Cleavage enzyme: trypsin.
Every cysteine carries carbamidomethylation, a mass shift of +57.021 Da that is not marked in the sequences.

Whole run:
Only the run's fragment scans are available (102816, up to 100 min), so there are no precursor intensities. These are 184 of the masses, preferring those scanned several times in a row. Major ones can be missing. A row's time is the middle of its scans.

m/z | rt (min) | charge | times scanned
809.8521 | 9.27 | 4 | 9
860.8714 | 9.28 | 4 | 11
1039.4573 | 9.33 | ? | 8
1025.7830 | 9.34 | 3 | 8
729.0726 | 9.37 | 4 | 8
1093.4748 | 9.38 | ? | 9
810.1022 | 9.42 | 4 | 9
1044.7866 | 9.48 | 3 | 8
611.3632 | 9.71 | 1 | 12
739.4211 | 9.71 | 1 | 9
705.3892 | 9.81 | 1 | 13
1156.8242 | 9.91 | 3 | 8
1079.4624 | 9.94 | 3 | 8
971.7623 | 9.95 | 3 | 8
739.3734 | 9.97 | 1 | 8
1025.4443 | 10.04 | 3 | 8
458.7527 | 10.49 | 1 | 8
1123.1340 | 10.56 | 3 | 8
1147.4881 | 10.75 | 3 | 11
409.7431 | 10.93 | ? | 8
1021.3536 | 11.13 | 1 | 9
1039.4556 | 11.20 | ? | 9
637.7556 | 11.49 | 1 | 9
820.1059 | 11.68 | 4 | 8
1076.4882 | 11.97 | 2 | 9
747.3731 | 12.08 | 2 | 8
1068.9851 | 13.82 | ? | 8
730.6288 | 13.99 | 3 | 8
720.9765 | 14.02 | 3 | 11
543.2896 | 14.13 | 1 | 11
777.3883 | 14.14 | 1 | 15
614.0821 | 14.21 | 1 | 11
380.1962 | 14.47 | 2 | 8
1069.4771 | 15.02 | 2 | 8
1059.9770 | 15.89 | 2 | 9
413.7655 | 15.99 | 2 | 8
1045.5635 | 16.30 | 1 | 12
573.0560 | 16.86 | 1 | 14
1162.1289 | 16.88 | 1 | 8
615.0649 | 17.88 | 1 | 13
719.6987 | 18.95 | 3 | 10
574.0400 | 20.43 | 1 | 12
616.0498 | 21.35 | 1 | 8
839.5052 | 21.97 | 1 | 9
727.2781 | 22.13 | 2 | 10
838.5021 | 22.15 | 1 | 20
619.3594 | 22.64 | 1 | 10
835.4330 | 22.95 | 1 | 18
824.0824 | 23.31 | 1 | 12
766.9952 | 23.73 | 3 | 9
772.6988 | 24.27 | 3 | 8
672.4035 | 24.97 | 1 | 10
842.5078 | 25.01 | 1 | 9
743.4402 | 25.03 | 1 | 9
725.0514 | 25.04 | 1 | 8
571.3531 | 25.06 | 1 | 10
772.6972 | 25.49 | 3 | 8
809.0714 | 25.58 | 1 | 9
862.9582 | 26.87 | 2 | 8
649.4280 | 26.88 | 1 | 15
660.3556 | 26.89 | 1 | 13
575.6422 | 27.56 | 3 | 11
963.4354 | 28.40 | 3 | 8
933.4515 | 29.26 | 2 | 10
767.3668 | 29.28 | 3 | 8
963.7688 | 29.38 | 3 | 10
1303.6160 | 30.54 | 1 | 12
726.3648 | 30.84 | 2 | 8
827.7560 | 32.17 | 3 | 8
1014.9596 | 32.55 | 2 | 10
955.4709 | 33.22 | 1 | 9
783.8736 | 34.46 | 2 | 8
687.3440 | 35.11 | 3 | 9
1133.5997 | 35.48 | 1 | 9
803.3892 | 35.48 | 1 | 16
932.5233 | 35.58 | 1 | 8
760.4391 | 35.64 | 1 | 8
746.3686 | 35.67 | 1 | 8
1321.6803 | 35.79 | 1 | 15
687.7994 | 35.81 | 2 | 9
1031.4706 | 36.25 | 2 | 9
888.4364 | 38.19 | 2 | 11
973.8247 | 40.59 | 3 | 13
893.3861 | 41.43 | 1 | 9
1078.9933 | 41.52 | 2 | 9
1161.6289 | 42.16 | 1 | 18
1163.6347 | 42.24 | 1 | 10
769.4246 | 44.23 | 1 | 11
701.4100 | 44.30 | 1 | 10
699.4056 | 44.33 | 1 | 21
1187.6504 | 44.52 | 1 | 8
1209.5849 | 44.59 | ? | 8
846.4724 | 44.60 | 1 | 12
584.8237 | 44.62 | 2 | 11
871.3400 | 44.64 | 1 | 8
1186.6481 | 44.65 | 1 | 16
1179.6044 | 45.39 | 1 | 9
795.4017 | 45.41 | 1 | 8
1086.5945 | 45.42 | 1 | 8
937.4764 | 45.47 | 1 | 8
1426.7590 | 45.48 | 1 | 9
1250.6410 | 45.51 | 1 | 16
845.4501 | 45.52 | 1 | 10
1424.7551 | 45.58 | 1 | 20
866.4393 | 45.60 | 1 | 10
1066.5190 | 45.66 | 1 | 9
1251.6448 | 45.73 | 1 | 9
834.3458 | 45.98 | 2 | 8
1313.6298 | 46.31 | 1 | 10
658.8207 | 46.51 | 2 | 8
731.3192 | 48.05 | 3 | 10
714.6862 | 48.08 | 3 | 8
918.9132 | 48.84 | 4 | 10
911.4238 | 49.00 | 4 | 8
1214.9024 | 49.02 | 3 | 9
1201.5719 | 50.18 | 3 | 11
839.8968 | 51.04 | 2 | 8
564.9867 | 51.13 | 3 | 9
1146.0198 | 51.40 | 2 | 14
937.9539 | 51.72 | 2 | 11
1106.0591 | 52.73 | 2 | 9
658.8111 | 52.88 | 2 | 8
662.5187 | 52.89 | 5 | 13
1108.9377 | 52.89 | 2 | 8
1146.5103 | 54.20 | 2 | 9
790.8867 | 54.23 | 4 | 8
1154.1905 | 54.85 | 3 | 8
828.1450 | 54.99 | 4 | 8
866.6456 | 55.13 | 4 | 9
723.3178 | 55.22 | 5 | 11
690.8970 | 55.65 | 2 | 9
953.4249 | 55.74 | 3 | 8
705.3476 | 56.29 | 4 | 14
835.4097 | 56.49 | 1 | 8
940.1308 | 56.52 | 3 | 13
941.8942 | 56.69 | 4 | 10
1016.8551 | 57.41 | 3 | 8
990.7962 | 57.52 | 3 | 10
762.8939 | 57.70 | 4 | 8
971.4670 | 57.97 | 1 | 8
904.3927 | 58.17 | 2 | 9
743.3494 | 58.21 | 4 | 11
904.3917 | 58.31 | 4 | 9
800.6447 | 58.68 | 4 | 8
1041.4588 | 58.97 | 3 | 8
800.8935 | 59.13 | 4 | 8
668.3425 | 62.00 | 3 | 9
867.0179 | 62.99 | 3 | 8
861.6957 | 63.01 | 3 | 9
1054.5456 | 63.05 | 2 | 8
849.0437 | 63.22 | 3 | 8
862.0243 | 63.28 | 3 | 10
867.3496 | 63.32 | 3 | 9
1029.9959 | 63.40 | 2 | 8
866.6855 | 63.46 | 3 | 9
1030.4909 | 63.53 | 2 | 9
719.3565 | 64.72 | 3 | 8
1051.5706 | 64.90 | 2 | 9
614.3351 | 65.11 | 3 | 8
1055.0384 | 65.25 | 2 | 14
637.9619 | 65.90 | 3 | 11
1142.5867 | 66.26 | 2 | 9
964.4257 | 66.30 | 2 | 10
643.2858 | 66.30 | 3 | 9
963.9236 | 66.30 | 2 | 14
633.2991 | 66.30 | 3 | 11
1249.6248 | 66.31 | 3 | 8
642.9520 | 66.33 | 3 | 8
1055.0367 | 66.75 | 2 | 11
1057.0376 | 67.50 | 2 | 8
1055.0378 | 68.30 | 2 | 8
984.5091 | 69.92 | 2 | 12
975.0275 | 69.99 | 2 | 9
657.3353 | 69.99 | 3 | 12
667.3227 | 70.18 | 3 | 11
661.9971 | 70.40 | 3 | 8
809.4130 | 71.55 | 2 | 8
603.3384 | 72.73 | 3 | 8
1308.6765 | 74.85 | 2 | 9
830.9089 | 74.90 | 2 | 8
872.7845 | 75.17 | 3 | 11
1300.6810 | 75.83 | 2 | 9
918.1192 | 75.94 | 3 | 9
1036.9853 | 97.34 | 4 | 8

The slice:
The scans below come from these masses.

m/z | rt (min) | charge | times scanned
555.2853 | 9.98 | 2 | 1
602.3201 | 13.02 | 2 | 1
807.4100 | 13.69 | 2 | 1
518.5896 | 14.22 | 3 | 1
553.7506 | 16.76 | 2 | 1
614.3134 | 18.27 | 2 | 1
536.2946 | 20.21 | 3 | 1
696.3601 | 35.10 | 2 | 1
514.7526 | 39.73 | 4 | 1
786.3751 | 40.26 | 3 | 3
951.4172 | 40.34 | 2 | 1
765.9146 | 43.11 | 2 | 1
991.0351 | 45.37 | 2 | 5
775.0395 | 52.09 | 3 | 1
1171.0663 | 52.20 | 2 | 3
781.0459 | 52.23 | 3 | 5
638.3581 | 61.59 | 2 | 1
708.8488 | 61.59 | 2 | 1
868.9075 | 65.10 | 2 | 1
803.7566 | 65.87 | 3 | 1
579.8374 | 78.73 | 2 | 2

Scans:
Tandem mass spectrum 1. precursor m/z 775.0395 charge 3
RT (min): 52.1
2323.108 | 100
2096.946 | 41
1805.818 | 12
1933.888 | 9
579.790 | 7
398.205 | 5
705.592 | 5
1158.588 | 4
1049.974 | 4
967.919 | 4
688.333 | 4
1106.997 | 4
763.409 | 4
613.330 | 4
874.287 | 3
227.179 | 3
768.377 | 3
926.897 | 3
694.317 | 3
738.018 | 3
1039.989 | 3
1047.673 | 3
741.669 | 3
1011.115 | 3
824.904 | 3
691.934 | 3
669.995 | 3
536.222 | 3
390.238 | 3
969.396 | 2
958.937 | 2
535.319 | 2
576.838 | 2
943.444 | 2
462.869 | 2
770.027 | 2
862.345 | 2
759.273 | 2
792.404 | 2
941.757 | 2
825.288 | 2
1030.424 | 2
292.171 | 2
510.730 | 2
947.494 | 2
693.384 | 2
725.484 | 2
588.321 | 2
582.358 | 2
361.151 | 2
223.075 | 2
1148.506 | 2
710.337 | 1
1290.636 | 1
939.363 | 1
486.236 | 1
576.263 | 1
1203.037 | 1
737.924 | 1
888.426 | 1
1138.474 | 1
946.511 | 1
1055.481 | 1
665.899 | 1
Leading candidate: IIYQCLNEMPDGLYKSPD[Dehydrated]GK
Confidence in the match: unlikely, 35%
Assigned peaks: b2 227.179; b3 390.238; y4 398.205; y11^2+ 579.790; y6 613.330; b7-NH3 888.426; y9 946.511; y17-NH3^2+ 958.937; y18-H2O^2+ 1039.989; b9-NH3 1148.506; y11 1158.588; y16 1805.818; y17 1933.888; y18 2096.946; parent 2323.108

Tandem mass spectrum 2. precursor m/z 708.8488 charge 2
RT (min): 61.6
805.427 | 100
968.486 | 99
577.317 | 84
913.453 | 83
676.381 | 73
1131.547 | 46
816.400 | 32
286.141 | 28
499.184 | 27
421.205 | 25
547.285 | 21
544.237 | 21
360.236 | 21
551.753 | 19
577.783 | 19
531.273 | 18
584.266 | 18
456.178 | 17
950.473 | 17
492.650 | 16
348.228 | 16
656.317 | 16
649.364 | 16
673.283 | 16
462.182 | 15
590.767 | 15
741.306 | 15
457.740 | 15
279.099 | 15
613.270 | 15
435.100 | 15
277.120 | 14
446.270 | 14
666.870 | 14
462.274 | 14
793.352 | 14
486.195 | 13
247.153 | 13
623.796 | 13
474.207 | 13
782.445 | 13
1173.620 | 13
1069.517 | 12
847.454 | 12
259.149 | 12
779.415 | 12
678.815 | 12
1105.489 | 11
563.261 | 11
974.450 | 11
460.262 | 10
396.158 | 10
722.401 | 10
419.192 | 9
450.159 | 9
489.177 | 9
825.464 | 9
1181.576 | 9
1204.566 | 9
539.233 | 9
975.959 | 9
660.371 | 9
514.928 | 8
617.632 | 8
Leading candidate: GLDYYEVMGLTR
Confidence in the match: confident, 99%
Assigned peaks: b3 286.141; y4 446.270; int YYE 456.178; y5 577.317; y10^2+ 623.796; y6 676.381; b6 741.306; y7 805.427; y8-H2O 950.473; y8 968.486; y9 1131.547

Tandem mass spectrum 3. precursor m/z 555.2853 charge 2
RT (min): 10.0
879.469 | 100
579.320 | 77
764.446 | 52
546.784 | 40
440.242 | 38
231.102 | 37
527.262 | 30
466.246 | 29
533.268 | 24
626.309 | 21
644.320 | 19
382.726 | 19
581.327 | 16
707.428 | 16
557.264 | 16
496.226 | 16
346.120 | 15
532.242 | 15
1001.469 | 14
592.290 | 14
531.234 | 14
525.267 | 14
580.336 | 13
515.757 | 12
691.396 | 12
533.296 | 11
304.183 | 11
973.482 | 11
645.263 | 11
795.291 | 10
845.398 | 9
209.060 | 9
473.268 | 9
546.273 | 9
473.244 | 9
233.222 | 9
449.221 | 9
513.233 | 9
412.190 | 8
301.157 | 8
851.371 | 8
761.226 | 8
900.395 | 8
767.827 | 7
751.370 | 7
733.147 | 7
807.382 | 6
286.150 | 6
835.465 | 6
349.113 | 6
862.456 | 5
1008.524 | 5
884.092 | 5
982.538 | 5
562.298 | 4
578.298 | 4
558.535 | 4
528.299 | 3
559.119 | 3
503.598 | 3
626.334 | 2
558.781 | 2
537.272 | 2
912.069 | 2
Leading candidate: TEDGKIYQR
Confidence in the match: confident, 99%
Assigned peaks: b2 231.102; y2-NH3 286.150; b3 346.120; y6^2+ 382.726; y7^2+ 440.242; y3-NH3 449.221; y3 466.246; b5-H2O 513.233; b5 531.234; parent-H2O^2+ 546.273; y4-NH3 562.298; y4 579.320; b6-H2O 626.309; b6 644.320; y5 707.428; y6 764.446; b7 807.382; y7-NH3 862.456; y7 879.469; y8 1008.524

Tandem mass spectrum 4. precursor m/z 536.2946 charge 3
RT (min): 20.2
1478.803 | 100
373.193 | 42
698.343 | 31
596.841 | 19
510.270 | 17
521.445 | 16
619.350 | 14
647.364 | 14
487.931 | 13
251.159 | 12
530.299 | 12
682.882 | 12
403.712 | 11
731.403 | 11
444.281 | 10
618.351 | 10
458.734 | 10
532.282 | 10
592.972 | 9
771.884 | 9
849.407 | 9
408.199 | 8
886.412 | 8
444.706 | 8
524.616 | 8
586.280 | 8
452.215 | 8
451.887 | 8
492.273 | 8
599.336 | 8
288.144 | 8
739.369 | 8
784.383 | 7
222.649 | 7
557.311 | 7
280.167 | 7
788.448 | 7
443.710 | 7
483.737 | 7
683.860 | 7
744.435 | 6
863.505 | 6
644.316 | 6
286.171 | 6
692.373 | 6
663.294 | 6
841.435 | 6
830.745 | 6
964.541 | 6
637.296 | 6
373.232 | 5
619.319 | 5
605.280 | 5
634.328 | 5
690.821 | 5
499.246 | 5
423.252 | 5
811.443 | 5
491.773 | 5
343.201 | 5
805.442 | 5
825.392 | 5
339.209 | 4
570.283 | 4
Leading candidate: GAGGATPLHTALEAGKR
Confidence in the match: probable, 90%
Assigned peaks: b11-H2O^2+ 458.734; y9^2+ 491.773; y11^2+ 596.841; y12^2+ 647.364; y13^2+ 682.882; y7 744.435; y15 1478.803

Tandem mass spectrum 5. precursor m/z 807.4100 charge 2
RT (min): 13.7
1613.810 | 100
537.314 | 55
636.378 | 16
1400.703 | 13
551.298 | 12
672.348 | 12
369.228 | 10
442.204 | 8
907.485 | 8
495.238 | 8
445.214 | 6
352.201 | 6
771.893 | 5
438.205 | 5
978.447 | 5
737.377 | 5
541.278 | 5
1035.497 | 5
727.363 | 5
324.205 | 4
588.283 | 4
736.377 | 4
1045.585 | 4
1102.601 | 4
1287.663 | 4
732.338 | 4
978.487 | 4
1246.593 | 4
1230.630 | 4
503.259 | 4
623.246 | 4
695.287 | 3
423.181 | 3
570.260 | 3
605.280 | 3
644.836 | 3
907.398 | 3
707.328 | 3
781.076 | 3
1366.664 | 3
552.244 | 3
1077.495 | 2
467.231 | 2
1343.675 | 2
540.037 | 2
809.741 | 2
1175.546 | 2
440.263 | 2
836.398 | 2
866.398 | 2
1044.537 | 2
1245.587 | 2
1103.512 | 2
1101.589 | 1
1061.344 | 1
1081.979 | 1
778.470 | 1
Leading candidate: AAAGGGGAGHEAAVPAPPR
Confidence in the match: confident, 99%
Assigned peaks: y3-NH3 352.201; y3 369.228; y4 440.263; b7 442.204; b8-H2O 495.238; y5 537.314; y11^2+ 551.298; b9-H2O 552.244; b9 570.260; y6 636.378; y15^2+ 672.348; b10 707.328; y17-H2O^2+ 727.363; y17^2+ 736.377; y18^2+ 771.893; y8 778.470; b12 907.398; y9 907.485; b13 978.447; b14 1077.495; y11 1101.589; b16 1245.587; y15 1343.675; y16 1400.703; parent 1613.810

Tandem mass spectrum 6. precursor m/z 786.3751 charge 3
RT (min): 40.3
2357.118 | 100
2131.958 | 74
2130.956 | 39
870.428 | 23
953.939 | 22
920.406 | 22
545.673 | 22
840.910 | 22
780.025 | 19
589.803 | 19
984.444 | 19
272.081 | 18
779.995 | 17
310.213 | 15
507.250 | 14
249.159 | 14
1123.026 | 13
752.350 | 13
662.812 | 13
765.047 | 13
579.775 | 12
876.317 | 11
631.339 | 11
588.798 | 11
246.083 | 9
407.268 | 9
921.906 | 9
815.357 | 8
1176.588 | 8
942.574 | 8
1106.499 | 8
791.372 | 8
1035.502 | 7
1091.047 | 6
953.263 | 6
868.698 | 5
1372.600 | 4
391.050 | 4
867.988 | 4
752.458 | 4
Leading candidate: IIYQCLNEM[Oxidation]PDGLYKSPDGK
Confidence in the match: probable, 90%
Assigned peaks: y11^2+ 588.798; y6 631.339; parent-CH4SO^3+ 765.047; y17^2+ 984.444; y11 1176.588; y18 2130.956; y18 iso1 2131.958; parent 2357.118

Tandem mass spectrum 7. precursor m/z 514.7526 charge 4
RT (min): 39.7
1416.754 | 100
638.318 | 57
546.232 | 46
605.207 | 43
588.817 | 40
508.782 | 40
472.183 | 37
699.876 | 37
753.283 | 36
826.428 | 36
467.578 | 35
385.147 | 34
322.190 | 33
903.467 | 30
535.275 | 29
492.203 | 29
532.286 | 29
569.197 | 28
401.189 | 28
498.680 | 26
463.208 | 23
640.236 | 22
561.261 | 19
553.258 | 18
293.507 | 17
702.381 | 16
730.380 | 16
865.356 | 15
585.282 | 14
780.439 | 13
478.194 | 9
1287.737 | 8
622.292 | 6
Leading candidate: SASCYAELSAIHKFEQSK
Confidence in the match: probable, 90%
Assigned peaks: int AIH 322.190; y8^2+ 508.782; b5 569.197; y5 638.318; b6 640.236; y12-H2O^2+ 699.876; y7 903.467; y12 1416.754

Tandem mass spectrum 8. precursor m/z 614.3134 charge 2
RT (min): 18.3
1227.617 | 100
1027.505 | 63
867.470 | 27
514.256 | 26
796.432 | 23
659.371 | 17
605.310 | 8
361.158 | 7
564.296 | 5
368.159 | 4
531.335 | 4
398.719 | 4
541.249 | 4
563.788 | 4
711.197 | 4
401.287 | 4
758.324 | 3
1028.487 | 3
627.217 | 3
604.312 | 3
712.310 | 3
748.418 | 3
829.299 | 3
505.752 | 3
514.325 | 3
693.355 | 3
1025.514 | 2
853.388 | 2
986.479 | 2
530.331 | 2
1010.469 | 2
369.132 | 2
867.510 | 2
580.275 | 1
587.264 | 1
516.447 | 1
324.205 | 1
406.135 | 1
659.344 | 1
Leading candidate: TVCAHEELLR
Confidence in the match: confident, 99%
Assigned peaks: b3 361.158; int CAH 369.132; y6^2+ 398.719; y3 401.287; y8^2+ 514.256; y4 530.331; y9^2+ 563.788; parent-H2O^2+ 605.310; y5 659.371; y6 796.432; y7 867.470; y8-NH3 1010.469; y8 1027.505; parent 1227.617

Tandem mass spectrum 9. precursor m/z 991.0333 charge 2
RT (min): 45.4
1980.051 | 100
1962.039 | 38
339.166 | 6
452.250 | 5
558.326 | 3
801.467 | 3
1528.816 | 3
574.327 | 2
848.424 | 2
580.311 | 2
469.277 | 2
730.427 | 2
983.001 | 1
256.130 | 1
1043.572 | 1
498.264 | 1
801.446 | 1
Leading candidate: ELTHLCLAKNP[Oxidation]IGNTGVK
Confidence in the match: unlikely, 25%
Assigned peaks: y8 801.446; y10 1043.572

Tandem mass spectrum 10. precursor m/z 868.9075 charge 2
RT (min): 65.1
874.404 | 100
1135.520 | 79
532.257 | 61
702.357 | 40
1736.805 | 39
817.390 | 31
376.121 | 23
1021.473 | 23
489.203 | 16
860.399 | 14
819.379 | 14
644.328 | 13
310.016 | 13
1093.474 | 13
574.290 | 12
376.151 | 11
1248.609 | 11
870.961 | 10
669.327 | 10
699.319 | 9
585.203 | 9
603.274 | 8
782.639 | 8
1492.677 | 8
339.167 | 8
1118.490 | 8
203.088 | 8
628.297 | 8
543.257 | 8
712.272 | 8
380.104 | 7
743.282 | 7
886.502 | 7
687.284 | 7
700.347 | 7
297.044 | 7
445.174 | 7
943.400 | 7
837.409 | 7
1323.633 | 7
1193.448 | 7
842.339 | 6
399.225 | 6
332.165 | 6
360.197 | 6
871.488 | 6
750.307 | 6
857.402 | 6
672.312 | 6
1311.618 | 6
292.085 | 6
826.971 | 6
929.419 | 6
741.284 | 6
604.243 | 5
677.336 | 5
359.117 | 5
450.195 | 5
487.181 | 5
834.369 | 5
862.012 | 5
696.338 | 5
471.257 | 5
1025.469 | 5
Leading candidate: IMDEINFGN[Deamidated]GLPEMR
Confidence in the match: confident, 99%
Assigned peaks: a3 332.165; int MDE 376.121; b4 489.203; y4 532.257; y6 702.357; y7 817.390; parent-NH3^2+ 860.399; y8 874.404; y9 1021.473; y10-NH3 1118.490; y10 1135.520; y11 1248.609; y13 1492.677; parent 1736.805

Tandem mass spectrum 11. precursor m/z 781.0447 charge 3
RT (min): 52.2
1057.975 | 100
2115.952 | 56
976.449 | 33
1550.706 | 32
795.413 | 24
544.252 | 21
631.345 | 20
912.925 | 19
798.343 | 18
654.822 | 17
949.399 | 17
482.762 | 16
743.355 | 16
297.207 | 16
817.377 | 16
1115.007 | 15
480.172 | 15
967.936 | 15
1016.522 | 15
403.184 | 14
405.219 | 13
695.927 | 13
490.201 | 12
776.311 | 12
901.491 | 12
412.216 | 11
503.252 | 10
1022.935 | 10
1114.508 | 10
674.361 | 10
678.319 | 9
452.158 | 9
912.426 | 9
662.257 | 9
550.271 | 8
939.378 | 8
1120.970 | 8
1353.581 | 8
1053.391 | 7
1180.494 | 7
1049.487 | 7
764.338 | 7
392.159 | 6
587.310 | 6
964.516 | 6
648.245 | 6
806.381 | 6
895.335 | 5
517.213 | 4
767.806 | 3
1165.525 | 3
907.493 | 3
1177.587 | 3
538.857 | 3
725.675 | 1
Leading candidate: IIYQCLNEMPDGLYKSPDGK
Confidence in the match: confident, 99%
Assigned peaks: int YQC 452.158; y9^2+ 482.762; y5 503.252; int CLNE 517.213; y6 631.345; b5 678.319; y19^3+ 743.355; y8 907.493; y16^2+ 912.426; y16^2+ iso1 912.925; y9 964.516; y17-NH3^2+ 967.936; y17^2+ 976.449; y18-NH3^2+ 1049.487; y18^2+ 1057.975; y19^2+ 1114.508; y19^2+ iso1 1115.007; b9 1165.525; y14 1550.706

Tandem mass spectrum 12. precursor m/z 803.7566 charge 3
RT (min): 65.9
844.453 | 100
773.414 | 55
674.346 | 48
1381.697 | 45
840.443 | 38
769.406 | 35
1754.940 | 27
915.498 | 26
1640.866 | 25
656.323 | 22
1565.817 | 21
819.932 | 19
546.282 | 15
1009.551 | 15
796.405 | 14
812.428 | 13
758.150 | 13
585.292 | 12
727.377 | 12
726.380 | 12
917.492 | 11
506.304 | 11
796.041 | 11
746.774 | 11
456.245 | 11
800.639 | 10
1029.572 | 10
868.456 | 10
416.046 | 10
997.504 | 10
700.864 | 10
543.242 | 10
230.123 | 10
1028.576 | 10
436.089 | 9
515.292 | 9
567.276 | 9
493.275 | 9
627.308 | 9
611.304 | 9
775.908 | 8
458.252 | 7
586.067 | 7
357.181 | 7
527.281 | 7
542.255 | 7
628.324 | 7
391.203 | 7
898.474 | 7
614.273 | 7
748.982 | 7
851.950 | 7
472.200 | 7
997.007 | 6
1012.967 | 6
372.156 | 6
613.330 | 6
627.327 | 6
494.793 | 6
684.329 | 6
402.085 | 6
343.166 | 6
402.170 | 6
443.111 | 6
Leading candidate: LAAAEEALAGLQGGELAAVQEQAAK
Confidence in the match: probable, 90%
Assigned peaks: b5 456.245; y9^2+ 458.252; y5 546.282; b6-H2O 567.276; b6 585.292; y13-H2O^2+ 627.327; b7 656.323; y6 674.346; b8 769.406; y7 773.414; y17-NH3^2+ 812.428; b9 840.443; y8 844.453; y18-H2O^2+ 868.456; y9-NH3 898.474; y9 915.498; y10 1028.576; y10 iso1 1029.572; b15 1381.697; b17 1565.817; y17 1640.866

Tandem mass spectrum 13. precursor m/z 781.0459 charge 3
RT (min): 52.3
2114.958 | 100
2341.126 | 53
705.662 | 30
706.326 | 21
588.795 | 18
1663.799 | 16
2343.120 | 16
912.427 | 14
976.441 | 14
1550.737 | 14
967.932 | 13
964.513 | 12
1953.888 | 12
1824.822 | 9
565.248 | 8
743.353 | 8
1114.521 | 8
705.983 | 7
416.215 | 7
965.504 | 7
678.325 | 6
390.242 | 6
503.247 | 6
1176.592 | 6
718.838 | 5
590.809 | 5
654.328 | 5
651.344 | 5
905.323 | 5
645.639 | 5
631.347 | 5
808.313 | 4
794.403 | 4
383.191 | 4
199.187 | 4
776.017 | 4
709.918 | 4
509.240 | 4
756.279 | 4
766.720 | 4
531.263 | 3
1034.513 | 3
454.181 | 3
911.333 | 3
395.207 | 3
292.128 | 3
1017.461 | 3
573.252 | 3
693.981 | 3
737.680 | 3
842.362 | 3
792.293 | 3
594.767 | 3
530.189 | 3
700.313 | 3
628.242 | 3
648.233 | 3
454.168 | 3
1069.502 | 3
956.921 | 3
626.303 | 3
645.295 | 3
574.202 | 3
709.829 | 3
The same precursor as scan 11 and at about the same time. Recurring here: scan 11's y5, y6, y9, y14, y16^2+, y17^2+, y19^2+ and y19^3+.
Leading candidate: IIYQCLNEMPDGLYKSPDGK
Confidence in the match: confident, 99%
Assigned peaks: int YQ 292.128; int PDGL 383.191; b3 390.242; y4 416.215; y5 503.247; y10-H2O^2+ 531.263; int IYQC 565.248; y11^2+ 588.795; y6 631.347; y12^2+ 654.328; b5 678.325; y18^3+ 705.662; y13-H2O^2+ 709.829; y13^2+ 718.838; y19^3+ 743.353; y7 794.403; y16^2+ 912.427; y9 964.513; y17-NH3^2+ 967.932; y17^2+ 976.441; b8-NH3 1017.461; b8 1034.513; b18^2+ 1069.502; y19^2+ 1114.521; y11 1176.592; y14 1550.737; y15 1663.799; y18 2114.958; parent 2341.126

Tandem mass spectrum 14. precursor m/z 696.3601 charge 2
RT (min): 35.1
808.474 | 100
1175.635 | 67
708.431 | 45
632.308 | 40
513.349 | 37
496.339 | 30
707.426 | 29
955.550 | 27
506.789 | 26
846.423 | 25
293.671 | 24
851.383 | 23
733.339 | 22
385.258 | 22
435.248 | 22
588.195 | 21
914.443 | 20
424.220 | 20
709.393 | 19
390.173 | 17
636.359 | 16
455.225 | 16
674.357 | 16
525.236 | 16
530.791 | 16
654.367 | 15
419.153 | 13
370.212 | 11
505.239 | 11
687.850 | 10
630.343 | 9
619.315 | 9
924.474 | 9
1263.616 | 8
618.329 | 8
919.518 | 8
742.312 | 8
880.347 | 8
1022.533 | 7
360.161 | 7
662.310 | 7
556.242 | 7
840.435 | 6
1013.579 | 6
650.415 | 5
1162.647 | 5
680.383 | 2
Leading candidate: TDYGFTGHPLRK
Confidence in the match: confident, 99%
Assigned peaks: b4-H2O 419.153; y9^2+ 506.789; y4 513.349; y5 650.415; parent-NH3^2+ 687.850; y6 707.426; b7 742.312; y7 808.474; y8 955.550; y10 1175.635

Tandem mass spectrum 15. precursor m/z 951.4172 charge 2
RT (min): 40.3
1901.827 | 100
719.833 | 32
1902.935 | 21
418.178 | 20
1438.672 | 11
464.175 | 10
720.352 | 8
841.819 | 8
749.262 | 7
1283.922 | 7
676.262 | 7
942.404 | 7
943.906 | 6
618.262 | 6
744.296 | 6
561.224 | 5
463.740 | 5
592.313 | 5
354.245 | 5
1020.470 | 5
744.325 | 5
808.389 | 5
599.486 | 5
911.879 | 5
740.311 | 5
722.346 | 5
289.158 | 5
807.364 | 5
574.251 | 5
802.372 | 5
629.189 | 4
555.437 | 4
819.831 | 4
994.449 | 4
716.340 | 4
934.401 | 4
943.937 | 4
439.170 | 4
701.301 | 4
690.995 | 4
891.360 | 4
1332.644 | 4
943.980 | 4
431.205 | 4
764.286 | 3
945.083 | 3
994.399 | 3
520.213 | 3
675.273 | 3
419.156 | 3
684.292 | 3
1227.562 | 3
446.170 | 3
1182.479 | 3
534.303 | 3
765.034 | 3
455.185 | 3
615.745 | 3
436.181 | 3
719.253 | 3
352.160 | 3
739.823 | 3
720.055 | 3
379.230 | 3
Leading candidate: GGGEYPGGSFWSEGTQTGK
Confidence in the match: likely, 70%
Assigned peaks: a5 436.181; b5-H2O 446.170; b5 464.175; b6 561.224; b7 618.262; b8 675.273; y14^2+ 719.833; y7 720.352; b9-H2O 744.296; b10-H2O 891.360; parent-H2O^2+ 942.404; b12 1182.479; y11 1227.562; y14 1438.672; parent 1901.827

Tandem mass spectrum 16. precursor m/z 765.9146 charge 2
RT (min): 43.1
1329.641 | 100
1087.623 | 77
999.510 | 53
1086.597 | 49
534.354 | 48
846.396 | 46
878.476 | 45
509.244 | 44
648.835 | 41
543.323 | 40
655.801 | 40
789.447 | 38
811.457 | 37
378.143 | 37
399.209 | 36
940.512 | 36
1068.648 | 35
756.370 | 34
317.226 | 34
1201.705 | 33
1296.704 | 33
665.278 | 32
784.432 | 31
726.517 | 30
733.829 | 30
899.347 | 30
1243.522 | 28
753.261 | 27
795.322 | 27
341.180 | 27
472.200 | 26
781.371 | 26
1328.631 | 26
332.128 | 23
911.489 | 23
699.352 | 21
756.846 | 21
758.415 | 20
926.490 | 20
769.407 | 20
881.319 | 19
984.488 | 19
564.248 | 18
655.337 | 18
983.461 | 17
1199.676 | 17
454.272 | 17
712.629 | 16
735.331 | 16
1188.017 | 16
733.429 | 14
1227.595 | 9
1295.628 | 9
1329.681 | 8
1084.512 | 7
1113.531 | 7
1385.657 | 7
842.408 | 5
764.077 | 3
Leading candidate: EMAIPISQQTAITK
Confidence in the match: probable, 90%
Assigned peaks: b3 332.128; b6 655.337; y7 789.447; y10 1086.597; y11 1199.676

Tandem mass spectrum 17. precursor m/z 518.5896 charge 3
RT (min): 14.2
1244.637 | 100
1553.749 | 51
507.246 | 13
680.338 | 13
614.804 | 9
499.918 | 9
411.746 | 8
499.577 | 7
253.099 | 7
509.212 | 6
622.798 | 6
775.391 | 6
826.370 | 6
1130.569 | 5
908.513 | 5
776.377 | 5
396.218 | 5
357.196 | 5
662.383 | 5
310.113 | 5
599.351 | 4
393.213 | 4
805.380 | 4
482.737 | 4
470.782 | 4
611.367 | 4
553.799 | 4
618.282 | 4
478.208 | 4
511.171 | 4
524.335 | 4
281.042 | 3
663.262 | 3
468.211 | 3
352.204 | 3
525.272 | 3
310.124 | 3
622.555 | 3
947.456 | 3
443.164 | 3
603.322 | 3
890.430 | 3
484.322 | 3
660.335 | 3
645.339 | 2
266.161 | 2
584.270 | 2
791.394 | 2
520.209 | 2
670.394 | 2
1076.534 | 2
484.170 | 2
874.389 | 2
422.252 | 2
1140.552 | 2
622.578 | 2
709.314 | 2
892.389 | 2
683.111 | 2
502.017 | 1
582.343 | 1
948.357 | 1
Leading candidate: GHDPALGDEAYRPR
Confidence in the match: probable, 90%
Assigned peaks: b3 310.113; y6^2+ 396.218; b5 478.208; y5-NH3 645.339; y5 662.383; y12^2+ 680.338; b9-H2O 874.389; b9 892.389; y9 1076.534; y10-NH3 1130.569; y11 1244.637; parent 1553.749

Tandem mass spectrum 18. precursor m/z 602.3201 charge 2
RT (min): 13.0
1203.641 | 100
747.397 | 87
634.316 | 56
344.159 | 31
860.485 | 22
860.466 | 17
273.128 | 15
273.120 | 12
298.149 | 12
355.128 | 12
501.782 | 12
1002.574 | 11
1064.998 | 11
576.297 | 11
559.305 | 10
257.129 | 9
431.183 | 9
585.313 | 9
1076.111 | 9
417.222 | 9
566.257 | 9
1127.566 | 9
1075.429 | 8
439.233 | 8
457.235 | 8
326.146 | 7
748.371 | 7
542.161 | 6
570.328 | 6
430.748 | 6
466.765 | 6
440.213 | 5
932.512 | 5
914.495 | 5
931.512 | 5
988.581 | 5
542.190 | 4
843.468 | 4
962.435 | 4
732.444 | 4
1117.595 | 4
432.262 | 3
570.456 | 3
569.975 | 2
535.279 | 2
Leading candidate: SNAALLSDKER
Confidence in the match: confident, 99%
Assigned peaks: b3 273.120; b4-H2O 326.146; b4 344.159; y7^2+ 430.748; y3 432.262; b5-H2O 439.233; b5-NH3 440.213; b5 457.235; y9^2+ 501.782; b6 570.328; y5 634.316; y6 747.397; y7-NH3 843.468; y7 860.485; y8-NH3 914.495; y8 931.512; y8 iso1 932.512; y9 1002.574; parent 1203.641

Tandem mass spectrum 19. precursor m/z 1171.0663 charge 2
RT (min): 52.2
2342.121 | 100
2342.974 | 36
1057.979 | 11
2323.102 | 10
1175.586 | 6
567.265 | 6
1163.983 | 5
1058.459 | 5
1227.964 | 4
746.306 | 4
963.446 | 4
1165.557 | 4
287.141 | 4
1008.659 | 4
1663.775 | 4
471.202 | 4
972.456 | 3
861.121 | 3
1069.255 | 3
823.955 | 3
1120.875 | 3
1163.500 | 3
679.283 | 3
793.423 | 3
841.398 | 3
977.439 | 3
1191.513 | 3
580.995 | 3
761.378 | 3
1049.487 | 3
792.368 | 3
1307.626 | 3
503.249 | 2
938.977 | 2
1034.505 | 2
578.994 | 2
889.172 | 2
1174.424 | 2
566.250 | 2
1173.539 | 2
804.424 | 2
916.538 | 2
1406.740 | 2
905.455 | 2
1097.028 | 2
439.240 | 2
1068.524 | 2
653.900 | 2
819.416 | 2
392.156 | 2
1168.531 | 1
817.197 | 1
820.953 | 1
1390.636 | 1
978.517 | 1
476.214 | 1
Same neutral mass as scan 13, at another charge and at about the same time. The peaks in common include scan 13's b8, y5 and y15.
Leading candidate: IIYQCLNEMPDGLYKSPDGK
Confidence in the match: probable, 90%
Assigned peaks: y5 503.249; b7 905.455; b16^2+ 963.446; b8 1034.505; y18-NH3^2+ 1049.487; y18^2+ 1057.979; b9 1165.557; y12 1307.626; y15 1663.775

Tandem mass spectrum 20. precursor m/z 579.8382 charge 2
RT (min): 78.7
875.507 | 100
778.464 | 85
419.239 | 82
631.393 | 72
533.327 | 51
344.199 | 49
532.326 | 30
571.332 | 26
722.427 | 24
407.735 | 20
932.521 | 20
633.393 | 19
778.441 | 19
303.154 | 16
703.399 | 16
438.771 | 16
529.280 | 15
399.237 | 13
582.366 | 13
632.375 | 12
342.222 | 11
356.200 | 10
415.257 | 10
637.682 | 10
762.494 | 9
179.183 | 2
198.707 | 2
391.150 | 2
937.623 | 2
Leading candidate: [Acetyl]-ALGPFVLPFR
Confidence in the match: confident, 99%
Assigned peaks: int PFV 344.199; y3 419.239; y4 532.326; parent-NH3^2+ 571.332; y5 631.393; b7-H2O 722.427; y6 778.464; y7 875.507; y8 932.521

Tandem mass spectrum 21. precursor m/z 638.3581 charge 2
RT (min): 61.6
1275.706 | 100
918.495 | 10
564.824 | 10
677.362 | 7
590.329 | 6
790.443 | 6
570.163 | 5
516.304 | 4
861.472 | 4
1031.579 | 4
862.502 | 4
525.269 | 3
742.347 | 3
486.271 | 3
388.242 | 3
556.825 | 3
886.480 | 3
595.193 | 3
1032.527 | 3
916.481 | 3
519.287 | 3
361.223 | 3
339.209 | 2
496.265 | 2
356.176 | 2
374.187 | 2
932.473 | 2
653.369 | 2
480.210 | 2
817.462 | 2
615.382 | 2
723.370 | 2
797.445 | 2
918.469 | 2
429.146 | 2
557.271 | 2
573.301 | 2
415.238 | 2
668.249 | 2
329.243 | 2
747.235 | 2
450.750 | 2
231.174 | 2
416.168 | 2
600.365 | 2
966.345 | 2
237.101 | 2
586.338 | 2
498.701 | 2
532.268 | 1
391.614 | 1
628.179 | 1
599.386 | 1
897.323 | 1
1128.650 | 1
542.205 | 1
Leading candidate: FPLGALSSITNR
Confidence in the match: confident, 99%
Assigned peaks: b4 415.238; y9-H2O^2+ 450.750; b5 486.271; y10^2+ 516.304; y11^2+ 564.824; y5-NH3 573.301; y5 590.329; y6 677.362; y7 790.443; y8 861.472; y9 918.495; y10 1031.579; y11 1128.650; parent 1275.706

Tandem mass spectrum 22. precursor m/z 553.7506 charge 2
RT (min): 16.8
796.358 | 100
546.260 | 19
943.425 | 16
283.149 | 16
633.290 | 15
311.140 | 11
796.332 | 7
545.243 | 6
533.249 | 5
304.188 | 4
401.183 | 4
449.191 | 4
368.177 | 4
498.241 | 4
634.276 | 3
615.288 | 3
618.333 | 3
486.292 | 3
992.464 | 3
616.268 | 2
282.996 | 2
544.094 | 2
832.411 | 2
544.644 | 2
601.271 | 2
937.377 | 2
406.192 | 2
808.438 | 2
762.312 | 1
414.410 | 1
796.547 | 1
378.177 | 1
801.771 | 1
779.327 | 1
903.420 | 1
Leading candidate: YFYSQDGAR
Confidence in the match: confident, 99%
Assigned peaks: a2 283.149; b2 311.140; y4-NH3 401.183; parent-NH3^2+ 545.243; y5 546.260; y6-H2O 615.288; y6-NH3 616.268; y6 633.290; y7-NH3 779.327; y7 796.358; y8 943.425

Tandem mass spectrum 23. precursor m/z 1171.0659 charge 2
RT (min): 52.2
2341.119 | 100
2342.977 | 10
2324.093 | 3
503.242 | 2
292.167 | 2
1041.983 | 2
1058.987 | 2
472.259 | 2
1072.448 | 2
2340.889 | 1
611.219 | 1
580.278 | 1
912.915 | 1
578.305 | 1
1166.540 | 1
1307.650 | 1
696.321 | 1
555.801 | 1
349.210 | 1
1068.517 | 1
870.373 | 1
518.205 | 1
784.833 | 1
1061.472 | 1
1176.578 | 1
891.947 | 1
Leading candidate: IIYQCLNEMPDGLYKSPDGK
Confidence in the match: possible, 60%
Assigned peaks: y5 503.242; y11-NH3^2+ 580.278; y11 1176.578; y12 1307.650; parent 2341.119

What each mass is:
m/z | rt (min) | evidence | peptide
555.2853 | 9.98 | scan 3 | TEDGKIYQR
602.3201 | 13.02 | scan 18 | SNAALLSDKER
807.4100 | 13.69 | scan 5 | AAAGGGGAGHEAAVPAPPR
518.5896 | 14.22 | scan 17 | GHDPALGDEAYRPR
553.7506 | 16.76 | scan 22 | YFYSQDGAR
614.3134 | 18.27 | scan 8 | TVCAHEELLR
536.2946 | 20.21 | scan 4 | GAGGATPLHTALEAGKR
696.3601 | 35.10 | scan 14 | TDYGFTGHPLRK
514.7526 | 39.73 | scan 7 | SASCYAELSAIHKFEQSK
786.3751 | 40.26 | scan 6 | IIYQCLNEM[Oxidation]PDGLYKSPDGK
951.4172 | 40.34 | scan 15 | GGGEYPGGSFWSEGTQTGK (uncertain)
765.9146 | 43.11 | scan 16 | EMAIPISQQTAITK
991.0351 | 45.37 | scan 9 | ELTHLCLAKNP[Oxidation]IGNTGVK (only a guess)
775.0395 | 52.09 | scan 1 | IIYQCLNEMPDGLYKSPD[Dehydrated]GK (only a guess)
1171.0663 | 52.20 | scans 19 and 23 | IIYQCLNEMPDGLYKSPDGK
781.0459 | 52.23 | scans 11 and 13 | IIYQCLNEMPDGLYKSPDGK
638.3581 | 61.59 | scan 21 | FPLGALSSITNR
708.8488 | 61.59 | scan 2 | GLDYYEVMGLTR
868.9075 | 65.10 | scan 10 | IMDEINFGN[Deamidated]GLPEMR
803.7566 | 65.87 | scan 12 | LAAAEEALAGLQGGELAAVQEQAAK
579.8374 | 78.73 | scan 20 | [Acetyl]-ALGPFVLPFR